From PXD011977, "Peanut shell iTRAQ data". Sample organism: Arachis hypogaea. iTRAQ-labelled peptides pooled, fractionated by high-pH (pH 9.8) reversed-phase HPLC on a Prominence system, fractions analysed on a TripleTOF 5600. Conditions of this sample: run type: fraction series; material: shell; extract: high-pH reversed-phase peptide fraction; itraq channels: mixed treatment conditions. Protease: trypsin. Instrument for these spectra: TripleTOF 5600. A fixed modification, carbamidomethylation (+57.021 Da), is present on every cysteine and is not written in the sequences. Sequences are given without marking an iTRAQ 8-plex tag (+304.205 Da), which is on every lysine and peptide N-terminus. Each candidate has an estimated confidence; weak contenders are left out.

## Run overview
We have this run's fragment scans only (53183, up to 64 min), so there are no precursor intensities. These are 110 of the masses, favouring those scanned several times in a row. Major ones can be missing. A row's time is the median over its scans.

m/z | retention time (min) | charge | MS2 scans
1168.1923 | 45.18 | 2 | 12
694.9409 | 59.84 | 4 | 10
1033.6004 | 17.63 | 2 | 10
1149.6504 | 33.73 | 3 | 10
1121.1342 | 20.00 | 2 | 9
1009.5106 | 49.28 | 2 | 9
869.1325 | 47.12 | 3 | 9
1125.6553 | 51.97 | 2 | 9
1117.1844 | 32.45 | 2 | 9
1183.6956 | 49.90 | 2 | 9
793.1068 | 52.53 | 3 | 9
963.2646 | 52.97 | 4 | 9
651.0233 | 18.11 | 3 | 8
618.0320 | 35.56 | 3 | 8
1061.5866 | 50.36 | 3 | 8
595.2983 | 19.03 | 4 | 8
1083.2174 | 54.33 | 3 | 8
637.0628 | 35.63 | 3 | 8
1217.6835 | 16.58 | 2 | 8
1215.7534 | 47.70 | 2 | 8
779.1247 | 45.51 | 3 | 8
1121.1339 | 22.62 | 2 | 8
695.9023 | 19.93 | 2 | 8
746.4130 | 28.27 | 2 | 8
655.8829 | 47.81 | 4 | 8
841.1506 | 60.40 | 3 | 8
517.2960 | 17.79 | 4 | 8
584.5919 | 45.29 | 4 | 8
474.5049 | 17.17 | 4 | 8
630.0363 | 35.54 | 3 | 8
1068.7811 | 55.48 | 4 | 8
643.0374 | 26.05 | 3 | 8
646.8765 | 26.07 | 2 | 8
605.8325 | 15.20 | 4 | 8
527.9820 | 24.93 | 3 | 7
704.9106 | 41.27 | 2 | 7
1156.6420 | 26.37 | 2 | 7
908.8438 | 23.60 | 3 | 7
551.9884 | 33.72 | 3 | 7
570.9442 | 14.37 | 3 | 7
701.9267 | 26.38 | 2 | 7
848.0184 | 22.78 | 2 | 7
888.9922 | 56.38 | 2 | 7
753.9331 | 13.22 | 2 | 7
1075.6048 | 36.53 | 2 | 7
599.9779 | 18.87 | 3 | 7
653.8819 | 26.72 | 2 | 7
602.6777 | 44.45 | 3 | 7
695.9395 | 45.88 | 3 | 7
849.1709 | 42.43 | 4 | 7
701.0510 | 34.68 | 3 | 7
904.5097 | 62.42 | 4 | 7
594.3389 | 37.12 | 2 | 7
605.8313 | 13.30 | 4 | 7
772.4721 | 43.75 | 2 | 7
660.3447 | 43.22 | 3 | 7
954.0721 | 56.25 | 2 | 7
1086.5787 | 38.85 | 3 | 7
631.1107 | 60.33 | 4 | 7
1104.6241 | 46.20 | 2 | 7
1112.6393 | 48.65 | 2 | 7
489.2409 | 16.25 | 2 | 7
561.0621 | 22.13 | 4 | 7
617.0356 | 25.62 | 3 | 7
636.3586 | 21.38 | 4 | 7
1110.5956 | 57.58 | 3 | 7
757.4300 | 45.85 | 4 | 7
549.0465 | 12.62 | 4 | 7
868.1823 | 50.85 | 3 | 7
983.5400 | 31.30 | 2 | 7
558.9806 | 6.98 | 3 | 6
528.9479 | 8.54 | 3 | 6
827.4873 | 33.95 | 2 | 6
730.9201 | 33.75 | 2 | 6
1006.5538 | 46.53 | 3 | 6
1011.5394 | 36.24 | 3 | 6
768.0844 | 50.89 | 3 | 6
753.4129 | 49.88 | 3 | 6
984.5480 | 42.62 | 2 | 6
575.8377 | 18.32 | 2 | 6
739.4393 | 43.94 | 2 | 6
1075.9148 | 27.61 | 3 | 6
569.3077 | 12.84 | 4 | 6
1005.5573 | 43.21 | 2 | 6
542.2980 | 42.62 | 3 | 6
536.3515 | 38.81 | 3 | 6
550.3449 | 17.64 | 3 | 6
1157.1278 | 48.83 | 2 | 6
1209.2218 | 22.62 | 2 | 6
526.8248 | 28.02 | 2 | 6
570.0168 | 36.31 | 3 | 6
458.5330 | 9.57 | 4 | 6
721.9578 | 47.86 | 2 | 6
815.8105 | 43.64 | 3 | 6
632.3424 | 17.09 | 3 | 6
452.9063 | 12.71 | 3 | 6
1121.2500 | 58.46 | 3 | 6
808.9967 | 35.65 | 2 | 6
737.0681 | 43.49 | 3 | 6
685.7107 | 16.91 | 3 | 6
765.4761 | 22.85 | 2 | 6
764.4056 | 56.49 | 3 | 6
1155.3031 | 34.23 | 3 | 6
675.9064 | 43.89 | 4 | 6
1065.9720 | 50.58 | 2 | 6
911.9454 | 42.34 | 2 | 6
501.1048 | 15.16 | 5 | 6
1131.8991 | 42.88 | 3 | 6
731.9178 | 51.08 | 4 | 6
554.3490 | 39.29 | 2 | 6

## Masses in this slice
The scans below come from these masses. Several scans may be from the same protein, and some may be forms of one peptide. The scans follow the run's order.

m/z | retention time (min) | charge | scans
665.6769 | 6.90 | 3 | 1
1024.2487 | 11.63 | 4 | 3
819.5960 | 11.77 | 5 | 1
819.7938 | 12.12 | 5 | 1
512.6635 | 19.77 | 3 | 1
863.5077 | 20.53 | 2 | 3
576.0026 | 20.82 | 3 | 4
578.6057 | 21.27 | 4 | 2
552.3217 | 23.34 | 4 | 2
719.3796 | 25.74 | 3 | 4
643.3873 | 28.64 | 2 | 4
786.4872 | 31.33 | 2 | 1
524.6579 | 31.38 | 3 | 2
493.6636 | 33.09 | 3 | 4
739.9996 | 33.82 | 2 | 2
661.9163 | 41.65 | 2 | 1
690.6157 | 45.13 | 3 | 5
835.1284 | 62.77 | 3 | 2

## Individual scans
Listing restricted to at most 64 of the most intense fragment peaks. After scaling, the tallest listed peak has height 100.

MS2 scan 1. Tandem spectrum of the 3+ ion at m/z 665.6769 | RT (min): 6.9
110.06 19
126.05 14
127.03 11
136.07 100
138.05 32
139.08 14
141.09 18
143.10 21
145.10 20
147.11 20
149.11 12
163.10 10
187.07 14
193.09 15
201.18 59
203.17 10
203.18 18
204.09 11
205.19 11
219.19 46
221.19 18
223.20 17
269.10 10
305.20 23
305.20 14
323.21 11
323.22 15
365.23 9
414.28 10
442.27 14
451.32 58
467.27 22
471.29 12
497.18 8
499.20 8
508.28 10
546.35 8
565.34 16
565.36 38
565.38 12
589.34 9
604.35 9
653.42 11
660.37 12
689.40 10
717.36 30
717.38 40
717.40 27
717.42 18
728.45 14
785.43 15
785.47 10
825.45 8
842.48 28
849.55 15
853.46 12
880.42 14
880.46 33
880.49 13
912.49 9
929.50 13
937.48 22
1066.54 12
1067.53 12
Shortlist:
1. PSGGGGYGESGGYNK (high, 99%)
Interpreted peaks:
mz,ion
451.32,y1
471.29,b2-H2O
565.36,y2
660.37,b5
717.38,b6
785.43,y4
825.45,y5-NH3
842.48,y5
880.46,b7
929.50,y6
937.48,b8

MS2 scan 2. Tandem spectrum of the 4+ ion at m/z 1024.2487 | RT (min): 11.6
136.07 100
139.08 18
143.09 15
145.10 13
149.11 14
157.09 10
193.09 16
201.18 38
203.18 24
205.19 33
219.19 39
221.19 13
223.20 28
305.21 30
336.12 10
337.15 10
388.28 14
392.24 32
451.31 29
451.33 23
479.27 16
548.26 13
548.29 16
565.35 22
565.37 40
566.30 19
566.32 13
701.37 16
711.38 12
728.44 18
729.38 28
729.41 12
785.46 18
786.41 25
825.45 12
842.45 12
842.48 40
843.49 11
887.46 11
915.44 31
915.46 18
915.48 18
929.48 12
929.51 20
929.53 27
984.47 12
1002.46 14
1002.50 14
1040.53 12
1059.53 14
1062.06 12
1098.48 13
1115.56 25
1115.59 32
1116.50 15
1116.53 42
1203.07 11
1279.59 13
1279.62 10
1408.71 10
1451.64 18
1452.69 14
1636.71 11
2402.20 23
Relative to scan 1, the neutral mass is about 2098.96 Da heavier. The peaks in common include scan 1's y2, y5 and y6.
Shortlist:
1. SSSYGESGGYGDQGGYDKPSGGGGYGESGGYNK (high, 99%)
Interpreted peaks:
mz,ion
336.12,internal YGD
392.24,b1
451.33,y1
479.27,b2
548.29,b3-H2O
565.37,y2
566.30,b3
711.38,b4-H2O
728.44,y3
729.38,b4
785.46,y4
786.41,b5
825.45,y5-NH3
842.48,y5
915.44,b6
929.51,y6
984.47,b7-H2O
1002.46,b7
1040.53,y7-H2O
1062.06,y16^2+
1115.56,y8
1116.50,b9
1279.59,b10
1451.64,b12
1636.71,b14

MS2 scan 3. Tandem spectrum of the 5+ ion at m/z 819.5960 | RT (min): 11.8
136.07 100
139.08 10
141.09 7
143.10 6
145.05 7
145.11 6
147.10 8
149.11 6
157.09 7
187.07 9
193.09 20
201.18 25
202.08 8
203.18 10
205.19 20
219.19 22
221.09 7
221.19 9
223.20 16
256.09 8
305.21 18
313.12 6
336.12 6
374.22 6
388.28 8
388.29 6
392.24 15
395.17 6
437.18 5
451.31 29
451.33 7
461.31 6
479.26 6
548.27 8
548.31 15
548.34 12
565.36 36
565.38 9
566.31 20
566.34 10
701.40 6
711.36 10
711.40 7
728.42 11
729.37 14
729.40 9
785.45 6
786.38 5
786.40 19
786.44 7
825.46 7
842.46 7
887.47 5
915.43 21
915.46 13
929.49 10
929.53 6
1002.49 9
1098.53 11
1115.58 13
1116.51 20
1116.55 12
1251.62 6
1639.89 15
Same neutral mass as scan 2, in a different charge state and at about the same time. The peaks in common include that scan's b5, b6, b9, y2, y4, y5, y6 and y8.
Shortlist:
1. SSSYGESGGYGDQGGYDKPSGGGGYGESGGYNK (fairly high, 90%)
Interpreted peaks:
mz,ion
336.12,internal YGD
392.24,b1
451.31,y1
565.36,y2
566.31,b3
711.36,b4-H2O
711.40,y3-NH3
728.42,y3
729.37,b4
785.45,y4
786.40,b5
842.46,y5
915.43,b6
929.49,y6
1098.53,y8-NH3
1115.58,y8
1116.51,b9

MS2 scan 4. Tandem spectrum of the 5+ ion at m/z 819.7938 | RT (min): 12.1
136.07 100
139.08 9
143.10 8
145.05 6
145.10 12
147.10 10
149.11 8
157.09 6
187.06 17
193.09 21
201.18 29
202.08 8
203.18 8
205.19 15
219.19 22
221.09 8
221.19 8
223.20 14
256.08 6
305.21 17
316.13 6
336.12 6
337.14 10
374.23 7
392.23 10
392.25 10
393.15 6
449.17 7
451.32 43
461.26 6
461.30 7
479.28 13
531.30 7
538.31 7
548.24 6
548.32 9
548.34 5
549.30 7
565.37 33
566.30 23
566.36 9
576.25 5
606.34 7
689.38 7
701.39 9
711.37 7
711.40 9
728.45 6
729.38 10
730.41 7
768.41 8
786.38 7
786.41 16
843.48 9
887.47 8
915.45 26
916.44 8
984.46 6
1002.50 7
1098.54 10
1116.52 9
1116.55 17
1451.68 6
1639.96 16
Shortlist:
1. SSSYGESGGYGDQGGYDKPSGGGGYGESGGYN[+0.9840]K (very low, 30%)
2. SSSYGESGGYGDQGGYDKPSGGGGYGESGGYNK isolated at M+1 (very low, 25%)
A deamidated peptide is hard to tell from a heavier isotope of the unmodified one.
Interpreted peaks, assuming the first:
mz,ion
336.12,internal YGD
392.25,b1
451.32,y1
461.26,b2-H2O
479.28,b2
538.31,a3
548.34,y2-H2O
566.30,b3
566.36,y2
701.39,a4
711.37,b4-H2O
711.40,y3-H2O
729.38,b4
786.41,b5
915.45,b6
984.46,b7-H2O
1098.54,y8-H2O
1116.52,b9
1116.55,y8

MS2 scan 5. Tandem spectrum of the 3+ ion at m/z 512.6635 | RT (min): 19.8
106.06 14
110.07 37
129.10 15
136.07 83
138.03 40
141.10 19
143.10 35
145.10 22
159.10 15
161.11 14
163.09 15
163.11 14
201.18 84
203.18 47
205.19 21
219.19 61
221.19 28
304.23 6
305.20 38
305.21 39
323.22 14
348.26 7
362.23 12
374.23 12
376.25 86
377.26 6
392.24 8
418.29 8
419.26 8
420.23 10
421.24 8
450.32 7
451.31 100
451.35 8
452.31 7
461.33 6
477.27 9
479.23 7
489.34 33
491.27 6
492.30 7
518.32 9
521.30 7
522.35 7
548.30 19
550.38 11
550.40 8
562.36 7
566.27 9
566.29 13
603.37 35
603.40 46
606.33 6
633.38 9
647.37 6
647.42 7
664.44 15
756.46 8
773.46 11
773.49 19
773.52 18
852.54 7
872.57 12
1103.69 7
Shortlist:
1. ALNLGVNVK (high, 99%)
Interpreted peaks:
mz,ion
305.21,intact tag
348.26,a1
376.25,b1
451.31,y1
489.34,b2
550.38,y2
603.37,b3
664.44,y3
756.46,b5-NH3
773.49,b5

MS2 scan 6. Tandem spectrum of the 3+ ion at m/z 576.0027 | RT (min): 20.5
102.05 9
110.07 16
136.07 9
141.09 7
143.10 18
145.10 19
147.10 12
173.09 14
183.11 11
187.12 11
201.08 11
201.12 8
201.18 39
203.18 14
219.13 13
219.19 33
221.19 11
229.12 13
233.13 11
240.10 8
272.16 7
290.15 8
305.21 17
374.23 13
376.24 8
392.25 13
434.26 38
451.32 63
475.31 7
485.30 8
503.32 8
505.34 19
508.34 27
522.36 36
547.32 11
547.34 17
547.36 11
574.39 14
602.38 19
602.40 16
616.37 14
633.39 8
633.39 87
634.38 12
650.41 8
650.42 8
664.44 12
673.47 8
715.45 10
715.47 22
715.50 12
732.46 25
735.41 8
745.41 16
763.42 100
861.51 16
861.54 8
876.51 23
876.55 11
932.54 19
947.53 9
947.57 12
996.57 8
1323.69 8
Shortlist:
1. ELSEIAEQAK (high, 99%)
Interpreted peaks:
mz,ion
434.26,b1
451.32,y1
505.34,y2-NH3
522.36,y2
547.34,b2
616.37,b3-H2O
633.39,y3-NH3
634.38,b3
650.41,y3
745.41,b4-H2O
763.42,b4
876.51,b5
947.53,b6

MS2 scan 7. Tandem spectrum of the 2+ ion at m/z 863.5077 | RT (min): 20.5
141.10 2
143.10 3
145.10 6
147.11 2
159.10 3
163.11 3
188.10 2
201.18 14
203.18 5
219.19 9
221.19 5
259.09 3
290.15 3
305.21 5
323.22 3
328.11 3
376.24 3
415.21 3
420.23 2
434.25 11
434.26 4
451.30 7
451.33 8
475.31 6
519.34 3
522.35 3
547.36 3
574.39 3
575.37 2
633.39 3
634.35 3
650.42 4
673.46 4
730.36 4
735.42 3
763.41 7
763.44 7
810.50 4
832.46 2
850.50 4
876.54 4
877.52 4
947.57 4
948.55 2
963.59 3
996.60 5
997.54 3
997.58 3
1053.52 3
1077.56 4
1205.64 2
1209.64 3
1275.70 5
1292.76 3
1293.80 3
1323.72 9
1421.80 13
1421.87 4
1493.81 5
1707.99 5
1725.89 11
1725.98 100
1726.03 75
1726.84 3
Same neutral mass as scan 6, in a different charge state and at about the same time. The peaks in common include that scan's b1, y1, y2 and y3.
Shortlist:
1. ELSEIAEQAK (fairly high, 90%)
Interpreted peaks:
mz,ion
434.25,b1
451.33,y1
519.34,a2
522.35,y2
633.39,y3-NH3
650.42,y3
763.41,b4
850.50,y5
963.59,y6
1275.70,y9-NH3
1292.76,y9

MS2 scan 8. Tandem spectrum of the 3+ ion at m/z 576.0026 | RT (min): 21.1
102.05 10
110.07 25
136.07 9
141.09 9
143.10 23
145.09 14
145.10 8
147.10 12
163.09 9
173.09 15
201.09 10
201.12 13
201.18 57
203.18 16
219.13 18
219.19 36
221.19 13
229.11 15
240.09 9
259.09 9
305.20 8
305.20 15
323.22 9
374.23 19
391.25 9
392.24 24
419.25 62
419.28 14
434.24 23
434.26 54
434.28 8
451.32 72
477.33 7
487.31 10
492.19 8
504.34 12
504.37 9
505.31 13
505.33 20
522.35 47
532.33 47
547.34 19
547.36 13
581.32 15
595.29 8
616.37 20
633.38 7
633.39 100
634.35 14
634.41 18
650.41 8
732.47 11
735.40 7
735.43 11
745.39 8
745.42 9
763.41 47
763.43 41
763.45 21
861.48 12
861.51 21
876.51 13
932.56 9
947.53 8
The same precursor as scan 6. Shared peaks include scan 6's b1, b2, b4, b5, b6, y1, y2 and y3.
Shortlist:
1. ELSEIAEQAK (high, 99%)
Interpreted peaks:
mz,ion
434.26,b1
451.32,y1
505.33,y2-NH3
522.35,y2
547.34,b2
581.32,y8-H2O^2+
616.37,b3-H2O
633.39,y3-NH3
650.41,y3
745.42,b4-H2O
763.41,b4
876.51,b5
947.53,b6

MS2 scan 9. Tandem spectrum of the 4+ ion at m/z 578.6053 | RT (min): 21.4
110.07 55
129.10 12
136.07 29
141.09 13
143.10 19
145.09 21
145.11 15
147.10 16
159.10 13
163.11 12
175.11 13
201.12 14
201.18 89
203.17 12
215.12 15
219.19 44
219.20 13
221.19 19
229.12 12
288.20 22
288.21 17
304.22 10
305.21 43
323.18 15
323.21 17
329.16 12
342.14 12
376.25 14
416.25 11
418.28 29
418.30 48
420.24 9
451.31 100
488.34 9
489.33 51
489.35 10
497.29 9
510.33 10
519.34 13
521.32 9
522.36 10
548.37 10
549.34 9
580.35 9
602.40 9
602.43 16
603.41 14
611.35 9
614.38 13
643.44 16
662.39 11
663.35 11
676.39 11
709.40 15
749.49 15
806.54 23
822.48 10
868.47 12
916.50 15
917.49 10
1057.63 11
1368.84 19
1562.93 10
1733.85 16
Shortlist:
1. LAIFGHNKLEEK (high, 99%)
Interpreted peaks:
mz,ion
418.30,b1
451.31,y1
489.33,b2
580.35,y2
602.43,b3
709.40,y3
749.49,b4
822.48,y4
1368.84,y6
1562.93,y8

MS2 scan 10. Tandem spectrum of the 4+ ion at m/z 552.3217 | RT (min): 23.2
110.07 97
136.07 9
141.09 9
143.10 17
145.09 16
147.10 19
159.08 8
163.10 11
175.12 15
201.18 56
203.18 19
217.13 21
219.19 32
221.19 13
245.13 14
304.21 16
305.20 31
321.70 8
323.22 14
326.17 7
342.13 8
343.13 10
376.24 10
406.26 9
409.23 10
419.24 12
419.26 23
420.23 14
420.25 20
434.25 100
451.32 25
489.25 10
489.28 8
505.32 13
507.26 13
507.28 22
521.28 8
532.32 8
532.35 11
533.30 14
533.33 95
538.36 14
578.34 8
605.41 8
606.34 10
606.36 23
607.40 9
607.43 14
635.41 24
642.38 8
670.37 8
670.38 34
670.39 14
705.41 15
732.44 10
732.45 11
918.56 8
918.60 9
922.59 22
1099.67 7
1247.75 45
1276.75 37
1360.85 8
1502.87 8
Shortlist:
1. EVHFLPFNPVDKR (high, 99%)
Interpreted peaks:
mz,ion
175.12,y1
304.21,y2^2+
406.26,a1
409.23,b4^2+
434.25,b1
505.32,a2
533.33,b2
607.43,y2
642.38,a3
670.38,b3
705.41,y3-NH3
918.56,y5
1276.75,y8

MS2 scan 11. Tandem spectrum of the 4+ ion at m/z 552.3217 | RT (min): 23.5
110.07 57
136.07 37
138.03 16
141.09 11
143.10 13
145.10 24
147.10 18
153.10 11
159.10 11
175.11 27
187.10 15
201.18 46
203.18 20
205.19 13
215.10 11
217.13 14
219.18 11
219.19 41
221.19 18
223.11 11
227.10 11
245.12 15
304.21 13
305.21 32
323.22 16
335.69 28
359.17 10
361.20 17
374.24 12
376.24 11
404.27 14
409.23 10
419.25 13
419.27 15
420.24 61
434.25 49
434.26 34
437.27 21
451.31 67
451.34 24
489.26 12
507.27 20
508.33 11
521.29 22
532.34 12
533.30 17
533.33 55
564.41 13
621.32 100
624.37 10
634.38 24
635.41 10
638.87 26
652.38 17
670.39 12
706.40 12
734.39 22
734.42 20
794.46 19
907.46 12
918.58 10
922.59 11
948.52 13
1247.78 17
The same precursor as scan 10 and at about the same time. Recurring here: that scan's b1, b2, b3, b4^2+, y2^2+ and y5.
Shortlist:
1. EVHFLPFNPVDKR (high, 99%)
Interpreted peaks:
mz,ion
304.21,y2^2+
335.69,b3^2+
409.23,b4^2+
434.25,b1
533.33,b2
638.87,y8^2+
652.38,b3-H2O
670.39,b3
734.39,b10-NH3^2+
918.58,y5

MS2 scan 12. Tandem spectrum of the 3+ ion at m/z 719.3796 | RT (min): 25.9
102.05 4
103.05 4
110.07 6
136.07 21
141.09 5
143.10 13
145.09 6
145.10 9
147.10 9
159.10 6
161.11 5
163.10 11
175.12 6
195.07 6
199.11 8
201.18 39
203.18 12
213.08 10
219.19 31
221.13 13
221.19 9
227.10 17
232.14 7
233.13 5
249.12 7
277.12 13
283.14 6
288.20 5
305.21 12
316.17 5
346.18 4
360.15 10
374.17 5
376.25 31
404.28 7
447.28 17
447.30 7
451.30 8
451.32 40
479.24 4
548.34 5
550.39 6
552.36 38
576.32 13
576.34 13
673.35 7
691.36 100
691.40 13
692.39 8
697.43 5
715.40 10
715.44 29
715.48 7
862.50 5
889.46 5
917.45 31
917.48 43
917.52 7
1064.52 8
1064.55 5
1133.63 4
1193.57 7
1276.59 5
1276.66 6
Shortlist:
1. AAEDPEFETFYTK (high, 99%)
Interpreted peaks:
mz,ion
199.11,internal PE-CO
227.10,internal PE
277.12,internal EF
374.17,internal PEF
376.25,b1
447.28,b2
451.32,y1
548.34,a3
552.36,y2
576.32,b3
673.35,b4-H2O
691.36,b4
697.43,y3-H2O
715.44,y3
862.50,y4
917.45,b6
1064.52,b7
1193.57,b8
1276.59,b9-H2O

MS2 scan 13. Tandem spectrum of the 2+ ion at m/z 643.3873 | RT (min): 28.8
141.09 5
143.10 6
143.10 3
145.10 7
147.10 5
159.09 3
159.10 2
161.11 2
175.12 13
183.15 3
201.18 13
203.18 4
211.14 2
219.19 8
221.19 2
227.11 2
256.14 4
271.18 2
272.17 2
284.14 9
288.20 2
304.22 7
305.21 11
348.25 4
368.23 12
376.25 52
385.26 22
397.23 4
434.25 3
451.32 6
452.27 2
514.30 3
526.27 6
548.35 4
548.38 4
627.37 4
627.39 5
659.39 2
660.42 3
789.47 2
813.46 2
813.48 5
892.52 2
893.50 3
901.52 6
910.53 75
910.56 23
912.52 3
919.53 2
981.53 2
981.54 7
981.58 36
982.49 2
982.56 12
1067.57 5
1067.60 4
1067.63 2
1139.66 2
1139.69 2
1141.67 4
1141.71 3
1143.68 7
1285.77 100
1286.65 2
Shortlist:
1. APWLEPLR (high, 99%)
Interpreted peaks:
mz,ion
271.18,y2-NH3
288.20,y2
348.25,a1
368.23,y3-NH3
376.25,b1
385.26,y3
397.23,internal PWL
514.30,y4
526.27,internal PWLE
627.37,y5
659.39,b3
813.46,y6
892.52,y7-H2O
893.50,y7-NH3
901.52,b5
910.53,y7

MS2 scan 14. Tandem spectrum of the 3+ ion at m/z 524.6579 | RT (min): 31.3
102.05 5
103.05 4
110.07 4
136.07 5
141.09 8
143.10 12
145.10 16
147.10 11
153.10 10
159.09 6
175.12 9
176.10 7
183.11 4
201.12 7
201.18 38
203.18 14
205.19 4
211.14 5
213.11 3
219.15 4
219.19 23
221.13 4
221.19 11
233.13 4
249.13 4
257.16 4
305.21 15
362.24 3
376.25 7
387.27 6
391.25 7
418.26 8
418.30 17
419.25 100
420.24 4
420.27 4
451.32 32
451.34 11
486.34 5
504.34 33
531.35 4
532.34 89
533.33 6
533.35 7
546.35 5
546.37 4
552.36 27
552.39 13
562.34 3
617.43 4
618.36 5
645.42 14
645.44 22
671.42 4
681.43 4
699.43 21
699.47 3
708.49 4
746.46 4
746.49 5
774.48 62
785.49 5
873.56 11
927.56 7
Shortlist:
1. NLIEVFTK (high, 99%)
Interpreted peaks:
mz,ion
249.13,internal FT
391.25,a1
419.25,b1
451.32,y1
504.34,a2
532.34,b2
552.36,y2
617.43,a3
645.42,b3
681.43,y3-H2O
699.43,y3
774.48,b4
927.56,y5

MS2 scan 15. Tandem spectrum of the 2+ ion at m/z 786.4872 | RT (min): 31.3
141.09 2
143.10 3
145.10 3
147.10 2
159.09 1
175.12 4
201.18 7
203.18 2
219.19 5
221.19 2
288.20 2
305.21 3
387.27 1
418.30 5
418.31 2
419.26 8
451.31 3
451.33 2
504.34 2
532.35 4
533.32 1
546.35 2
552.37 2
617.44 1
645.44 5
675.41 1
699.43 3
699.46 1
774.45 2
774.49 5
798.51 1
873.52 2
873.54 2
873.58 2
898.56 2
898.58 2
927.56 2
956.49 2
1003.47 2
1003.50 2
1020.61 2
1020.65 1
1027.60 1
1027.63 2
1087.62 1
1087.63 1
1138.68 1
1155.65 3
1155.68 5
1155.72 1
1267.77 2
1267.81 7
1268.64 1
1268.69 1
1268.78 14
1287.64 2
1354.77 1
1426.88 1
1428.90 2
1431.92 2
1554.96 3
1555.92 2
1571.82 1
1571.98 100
The same neutral mass as scan 14, at another charge and at about the same time. Shared peaks include scan 14's b1, b2, b4, y1, y2, y3 and y5.
Shortlist:
1. NLIEVFTK (fairly high, 90%)
Interpreted peaks:
mz,ion
419.26,b1
451.33,y1
504.34,a2
532.35,b2
552.37,y2
617.44,a3
645.44,b3
699.43,y3
774.49,b4
798.51,y4
873.54,b5
927.56,y5
1020.61,b6
1571.98,precursor
Likely also present: LQELNNAVLVR, 2+, precursor 786.98. Ions: y3 387.27, b3 675.41, y8 898.56, y9 1027.60, b7 1087.62

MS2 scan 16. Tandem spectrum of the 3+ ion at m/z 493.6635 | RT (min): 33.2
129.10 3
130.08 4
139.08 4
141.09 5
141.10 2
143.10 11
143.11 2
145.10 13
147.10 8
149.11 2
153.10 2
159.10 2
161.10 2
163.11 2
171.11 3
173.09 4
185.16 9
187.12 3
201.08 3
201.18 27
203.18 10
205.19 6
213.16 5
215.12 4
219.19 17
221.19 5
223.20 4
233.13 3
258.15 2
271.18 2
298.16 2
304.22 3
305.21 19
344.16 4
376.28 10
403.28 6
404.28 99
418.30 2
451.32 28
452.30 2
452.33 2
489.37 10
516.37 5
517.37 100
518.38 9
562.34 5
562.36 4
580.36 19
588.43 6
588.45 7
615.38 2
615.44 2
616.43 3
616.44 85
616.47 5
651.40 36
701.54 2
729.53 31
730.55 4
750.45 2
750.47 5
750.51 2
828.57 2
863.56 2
Shortlist:
1. VLVLVAEK (high, 99%)
Interpreted peaks:
mz,ion
376.28,a1
404.28,b1
451.32,y1
489.37,a2
517.37,b2
562.34,y2-H2O
580.36,y2
616.43,b3
651.40,y3
729.53,b4
750.47,y4
828.57,b5
863.56,y5

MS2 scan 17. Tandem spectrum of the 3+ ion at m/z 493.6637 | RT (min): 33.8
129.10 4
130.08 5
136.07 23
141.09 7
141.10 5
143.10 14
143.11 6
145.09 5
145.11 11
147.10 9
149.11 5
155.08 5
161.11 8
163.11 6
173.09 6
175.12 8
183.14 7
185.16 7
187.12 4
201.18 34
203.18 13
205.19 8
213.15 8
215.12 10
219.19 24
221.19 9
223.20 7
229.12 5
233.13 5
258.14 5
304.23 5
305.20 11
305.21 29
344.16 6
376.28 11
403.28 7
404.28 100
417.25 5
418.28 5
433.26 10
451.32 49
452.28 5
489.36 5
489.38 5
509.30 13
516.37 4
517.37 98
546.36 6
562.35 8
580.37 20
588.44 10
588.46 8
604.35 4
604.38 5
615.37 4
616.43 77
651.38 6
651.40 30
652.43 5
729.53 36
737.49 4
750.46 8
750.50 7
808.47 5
Same precursor as scan 16. The peaks in common include scan 16's b1, b2, b3, b4, y1, y2, y3 and y4.
Shortlist:
1. VLVLVAEK (high, 99%)
Interpreted peaks:
mz,ion
305.21,intact tag
376.28,a1
404.28,b1
451.32,y1
489.36,a2
517.37,b2
562.35,y2-H2O
580.37,y2
588.44,a3
616.43,b3
651.40,y3
729.53,b4
750.46,y4

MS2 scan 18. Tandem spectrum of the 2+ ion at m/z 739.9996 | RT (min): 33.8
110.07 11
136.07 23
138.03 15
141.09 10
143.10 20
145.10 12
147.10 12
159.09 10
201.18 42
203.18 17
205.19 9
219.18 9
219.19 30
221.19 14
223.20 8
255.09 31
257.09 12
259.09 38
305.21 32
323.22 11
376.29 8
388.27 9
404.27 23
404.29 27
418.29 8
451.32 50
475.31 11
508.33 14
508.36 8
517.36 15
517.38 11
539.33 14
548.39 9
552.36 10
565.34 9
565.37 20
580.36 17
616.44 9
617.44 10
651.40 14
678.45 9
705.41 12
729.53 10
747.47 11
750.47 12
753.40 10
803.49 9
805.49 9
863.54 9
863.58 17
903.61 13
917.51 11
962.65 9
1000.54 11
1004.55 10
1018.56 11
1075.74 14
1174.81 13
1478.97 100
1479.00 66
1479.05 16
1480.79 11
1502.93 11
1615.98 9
Same neutral mass as scan 17, at another charge and at about the same time. The peaks in common include scan 17's b1, b2, b3, b4, y1, y2, y3 and y4.
Shortlist:
1. VLVLVAEK (high, 99%)
Interpreted peaks:
mz,ion
305.21,intact tag
376.29,a1
404.29,b1
451.32,y1
517.36,b2
580.36,y2
616.44,b3
651.40,y3
729.53,b4
750.47,y4
863.54,y5

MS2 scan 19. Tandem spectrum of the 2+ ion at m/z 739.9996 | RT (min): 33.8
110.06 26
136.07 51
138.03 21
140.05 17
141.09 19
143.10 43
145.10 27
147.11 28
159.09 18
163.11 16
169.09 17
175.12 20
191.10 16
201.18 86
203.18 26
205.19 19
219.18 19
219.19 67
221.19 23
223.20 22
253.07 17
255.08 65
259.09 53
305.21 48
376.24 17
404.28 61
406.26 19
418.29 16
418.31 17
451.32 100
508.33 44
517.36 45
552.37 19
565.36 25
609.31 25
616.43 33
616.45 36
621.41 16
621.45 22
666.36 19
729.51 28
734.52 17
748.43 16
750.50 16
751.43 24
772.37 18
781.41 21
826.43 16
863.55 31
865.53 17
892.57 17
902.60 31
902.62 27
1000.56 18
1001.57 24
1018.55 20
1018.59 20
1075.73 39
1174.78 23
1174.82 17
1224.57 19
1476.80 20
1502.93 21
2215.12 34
The same precursor as scan 18 and at about the same time. Shared peaks include scan 18's b1, b2, b3, b4, y1 and y5.
Shortlist:
1. VLVLVAEK (fairly high, 95%)
Interpreted peaks:
mz,ion
305.21,intact tag
404.28,b1
451.32,y1
517.36,b2
616.43,b3
729.51,b4
863.55,y5

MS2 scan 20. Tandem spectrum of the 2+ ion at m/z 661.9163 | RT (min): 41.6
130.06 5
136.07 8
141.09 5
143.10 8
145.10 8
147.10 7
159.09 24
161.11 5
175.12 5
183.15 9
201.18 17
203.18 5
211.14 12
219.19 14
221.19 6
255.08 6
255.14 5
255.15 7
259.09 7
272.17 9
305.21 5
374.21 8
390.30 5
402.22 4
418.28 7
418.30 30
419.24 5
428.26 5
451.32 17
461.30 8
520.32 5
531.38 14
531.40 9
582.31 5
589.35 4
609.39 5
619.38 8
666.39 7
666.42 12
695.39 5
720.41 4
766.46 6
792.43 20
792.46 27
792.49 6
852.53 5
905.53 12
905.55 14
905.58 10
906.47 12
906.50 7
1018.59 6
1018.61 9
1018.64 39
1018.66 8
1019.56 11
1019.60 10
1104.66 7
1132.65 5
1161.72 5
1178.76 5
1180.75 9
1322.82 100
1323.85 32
Shortlist:
1. LLPLYFPR (high, 99%)
Interpreted peaks:
mz,ion
175.12,y1
255.15,y2-NH3
272.17,y2
305.21,intact tag
390.30,a1
418.30,b1
419.24,y3
531.38,b2
582.31,y4
695.39,y5
792.43,y6
905.53,y7
1322.82,precursor

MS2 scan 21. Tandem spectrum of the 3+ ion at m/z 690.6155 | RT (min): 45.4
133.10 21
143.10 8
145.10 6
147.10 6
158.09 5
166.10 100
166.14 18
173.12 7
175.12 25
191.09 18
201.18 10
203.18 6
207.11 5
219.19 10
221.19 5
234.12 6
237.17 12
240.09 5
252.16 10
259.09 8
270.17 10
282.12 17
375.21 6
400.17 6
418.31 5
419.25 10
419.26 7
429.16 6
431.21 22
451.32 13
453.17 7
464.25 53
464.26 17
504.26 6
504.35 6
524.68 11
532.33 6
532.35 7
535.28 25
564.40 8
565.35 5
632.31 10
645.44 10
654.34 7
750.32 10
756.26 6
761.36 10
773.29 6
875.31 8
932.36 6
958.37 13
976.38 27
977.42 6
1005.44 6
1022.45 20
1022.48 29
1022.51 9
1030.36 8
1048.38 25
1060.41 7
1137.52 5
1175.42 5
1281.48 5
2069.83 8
Shortlist: none found

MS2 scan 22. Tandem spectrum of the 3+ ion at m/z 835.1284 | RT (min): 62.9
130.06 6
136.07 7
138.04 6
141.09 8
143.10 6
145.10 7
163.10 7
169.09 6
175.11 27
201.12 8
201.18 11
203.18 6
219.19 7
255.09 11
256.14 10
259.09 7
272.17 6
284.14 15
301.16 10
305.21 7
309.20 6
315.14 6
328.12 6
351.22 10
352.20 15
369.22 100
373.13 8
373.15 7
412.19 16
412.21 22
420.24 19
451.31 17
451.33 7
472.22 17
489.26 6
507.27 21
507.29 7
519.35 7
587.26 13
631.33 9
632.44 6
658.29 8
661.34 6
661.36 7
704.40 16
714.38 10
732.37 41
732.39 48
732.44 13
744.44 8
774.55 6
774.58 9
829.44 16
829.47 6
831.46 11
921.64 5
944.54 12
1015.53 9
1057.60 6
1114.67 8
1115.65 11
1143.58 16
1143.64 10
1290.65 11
Shortlist:
1. DSPGAPWQFVGLLSLFDPPR (high, 99%)
Interpreted peaks:
mz,ion
272.17,y2
305.21,intact tag
351.22,y3-H2O
352.20,y3-NH3
369.22,y3
420.24,b1
489.26,b2-H2O
507.27,b2
631.33,y5
661.34,b4
714.38,b5-H2O
732.37,b5
829.44,b6
1015.53,b7
1057.60,y9
1143.58,b8
1290.65,b9

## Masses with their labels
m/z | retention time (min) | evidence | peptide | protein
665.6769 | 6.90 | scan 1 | PSGGGGYGESGGYNK | Abscisic stress-ripening protein (A0A444XUG3)
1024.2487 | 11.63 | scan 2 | SSSYGESGGYGDQGGYDKPSGGGGYGESGGYNK | Abscisic stress-ripening protein (A0A444XUG3)
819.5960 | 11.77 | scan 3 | SSSYGESGGYGDQGGYDKPSGGGGYGESGGYNK | Abscisic stress-ripening protein (A0A444XUG3)
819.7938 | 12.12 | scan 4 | SSSYGESGGYGDQGGYDKPSGGGGYGESGGYN[+0.9840]K (only a guess) | Abscisic stress-ripening protein (A0A444XUG3), if the peptide is right
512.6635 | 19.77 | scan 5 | ALNLGVNVK | Plasma membrane ATPase (A0A445DHT1)
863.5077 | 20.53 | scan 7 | ELSEIAEQAK | Plasma membrane ATPase (A0A445DHT1)
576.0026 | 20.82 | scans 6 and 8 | ELSEIAEQAK | Plasma membrane ATPase (A0A445DHT1)
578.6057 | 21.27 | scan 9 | LAIFGHNKLEEK | a variant or close relative of Plasma membrane ATPase (A0A445DHT1)
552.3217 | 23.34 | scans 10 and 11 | EVHFLPFNPVDKR | Plasma membrane ATPase (A0A445DHT1)
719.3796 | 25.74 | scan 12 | AAEDPEFETFYTK | Photosystem II D2 protein (A0A6B9V8M8)
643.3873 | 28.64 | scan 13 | APWLEPLR | Photosystem II D2 protein (A0A6B9V8M8)
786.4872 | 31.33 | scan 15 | NLIEVFTK | Plasma membrane ATPase (A0A445DHT1)
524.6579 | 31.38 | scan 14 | NLIEVFTK | Plasma membrane ATPase (A0A445DHT1)
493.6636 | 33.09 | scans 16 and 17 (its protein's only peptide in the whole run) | VLVLVAEK | Alpha/beta hydrolase fold-3 domain-containing protein (A0A445B6W4) (rests on one peptide)
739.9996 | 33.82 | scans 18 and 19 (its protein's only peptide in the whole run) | VLVLVAEK | Alpha/beta hydrolase fold-3 domain-containing protein (A0A445B6W4) (rests on one peptide)
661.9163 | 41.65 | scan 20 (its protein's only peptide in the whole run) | LLPLYFPR | Macro domain-containing protein (A0A444ZUE9) (rests on one peptide)
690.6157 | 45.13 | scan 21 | unknown | -
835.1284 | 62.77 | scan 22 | DSPGAPWQFVGLLSLFDPPR | Plasma membrane ATPase (A0A445DHT1)

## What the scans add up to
- Scans 1, 2 and 3: 2 peptides of Abscisic stress-ripening protein (Ahy_B09g099345, A0A444XUG3). These scans cover residues 72-104 of its 223 residues. Scan 4 may belong here too.
- Scans 5, 6, 7, 8, 9, 10, 11, 14, 15 and 22: 6 peptides of Plasma membrane ATPase (Ahy_A04g020463, A0A445DHT1) or of its close relatives.
- Scans 12 and 13: 2 peptides of Photosystem II D2 protein (DS421_19g655850, A0A6B9V8M8). These scans cover residues 306-318 and 576-583 of its 686 residues.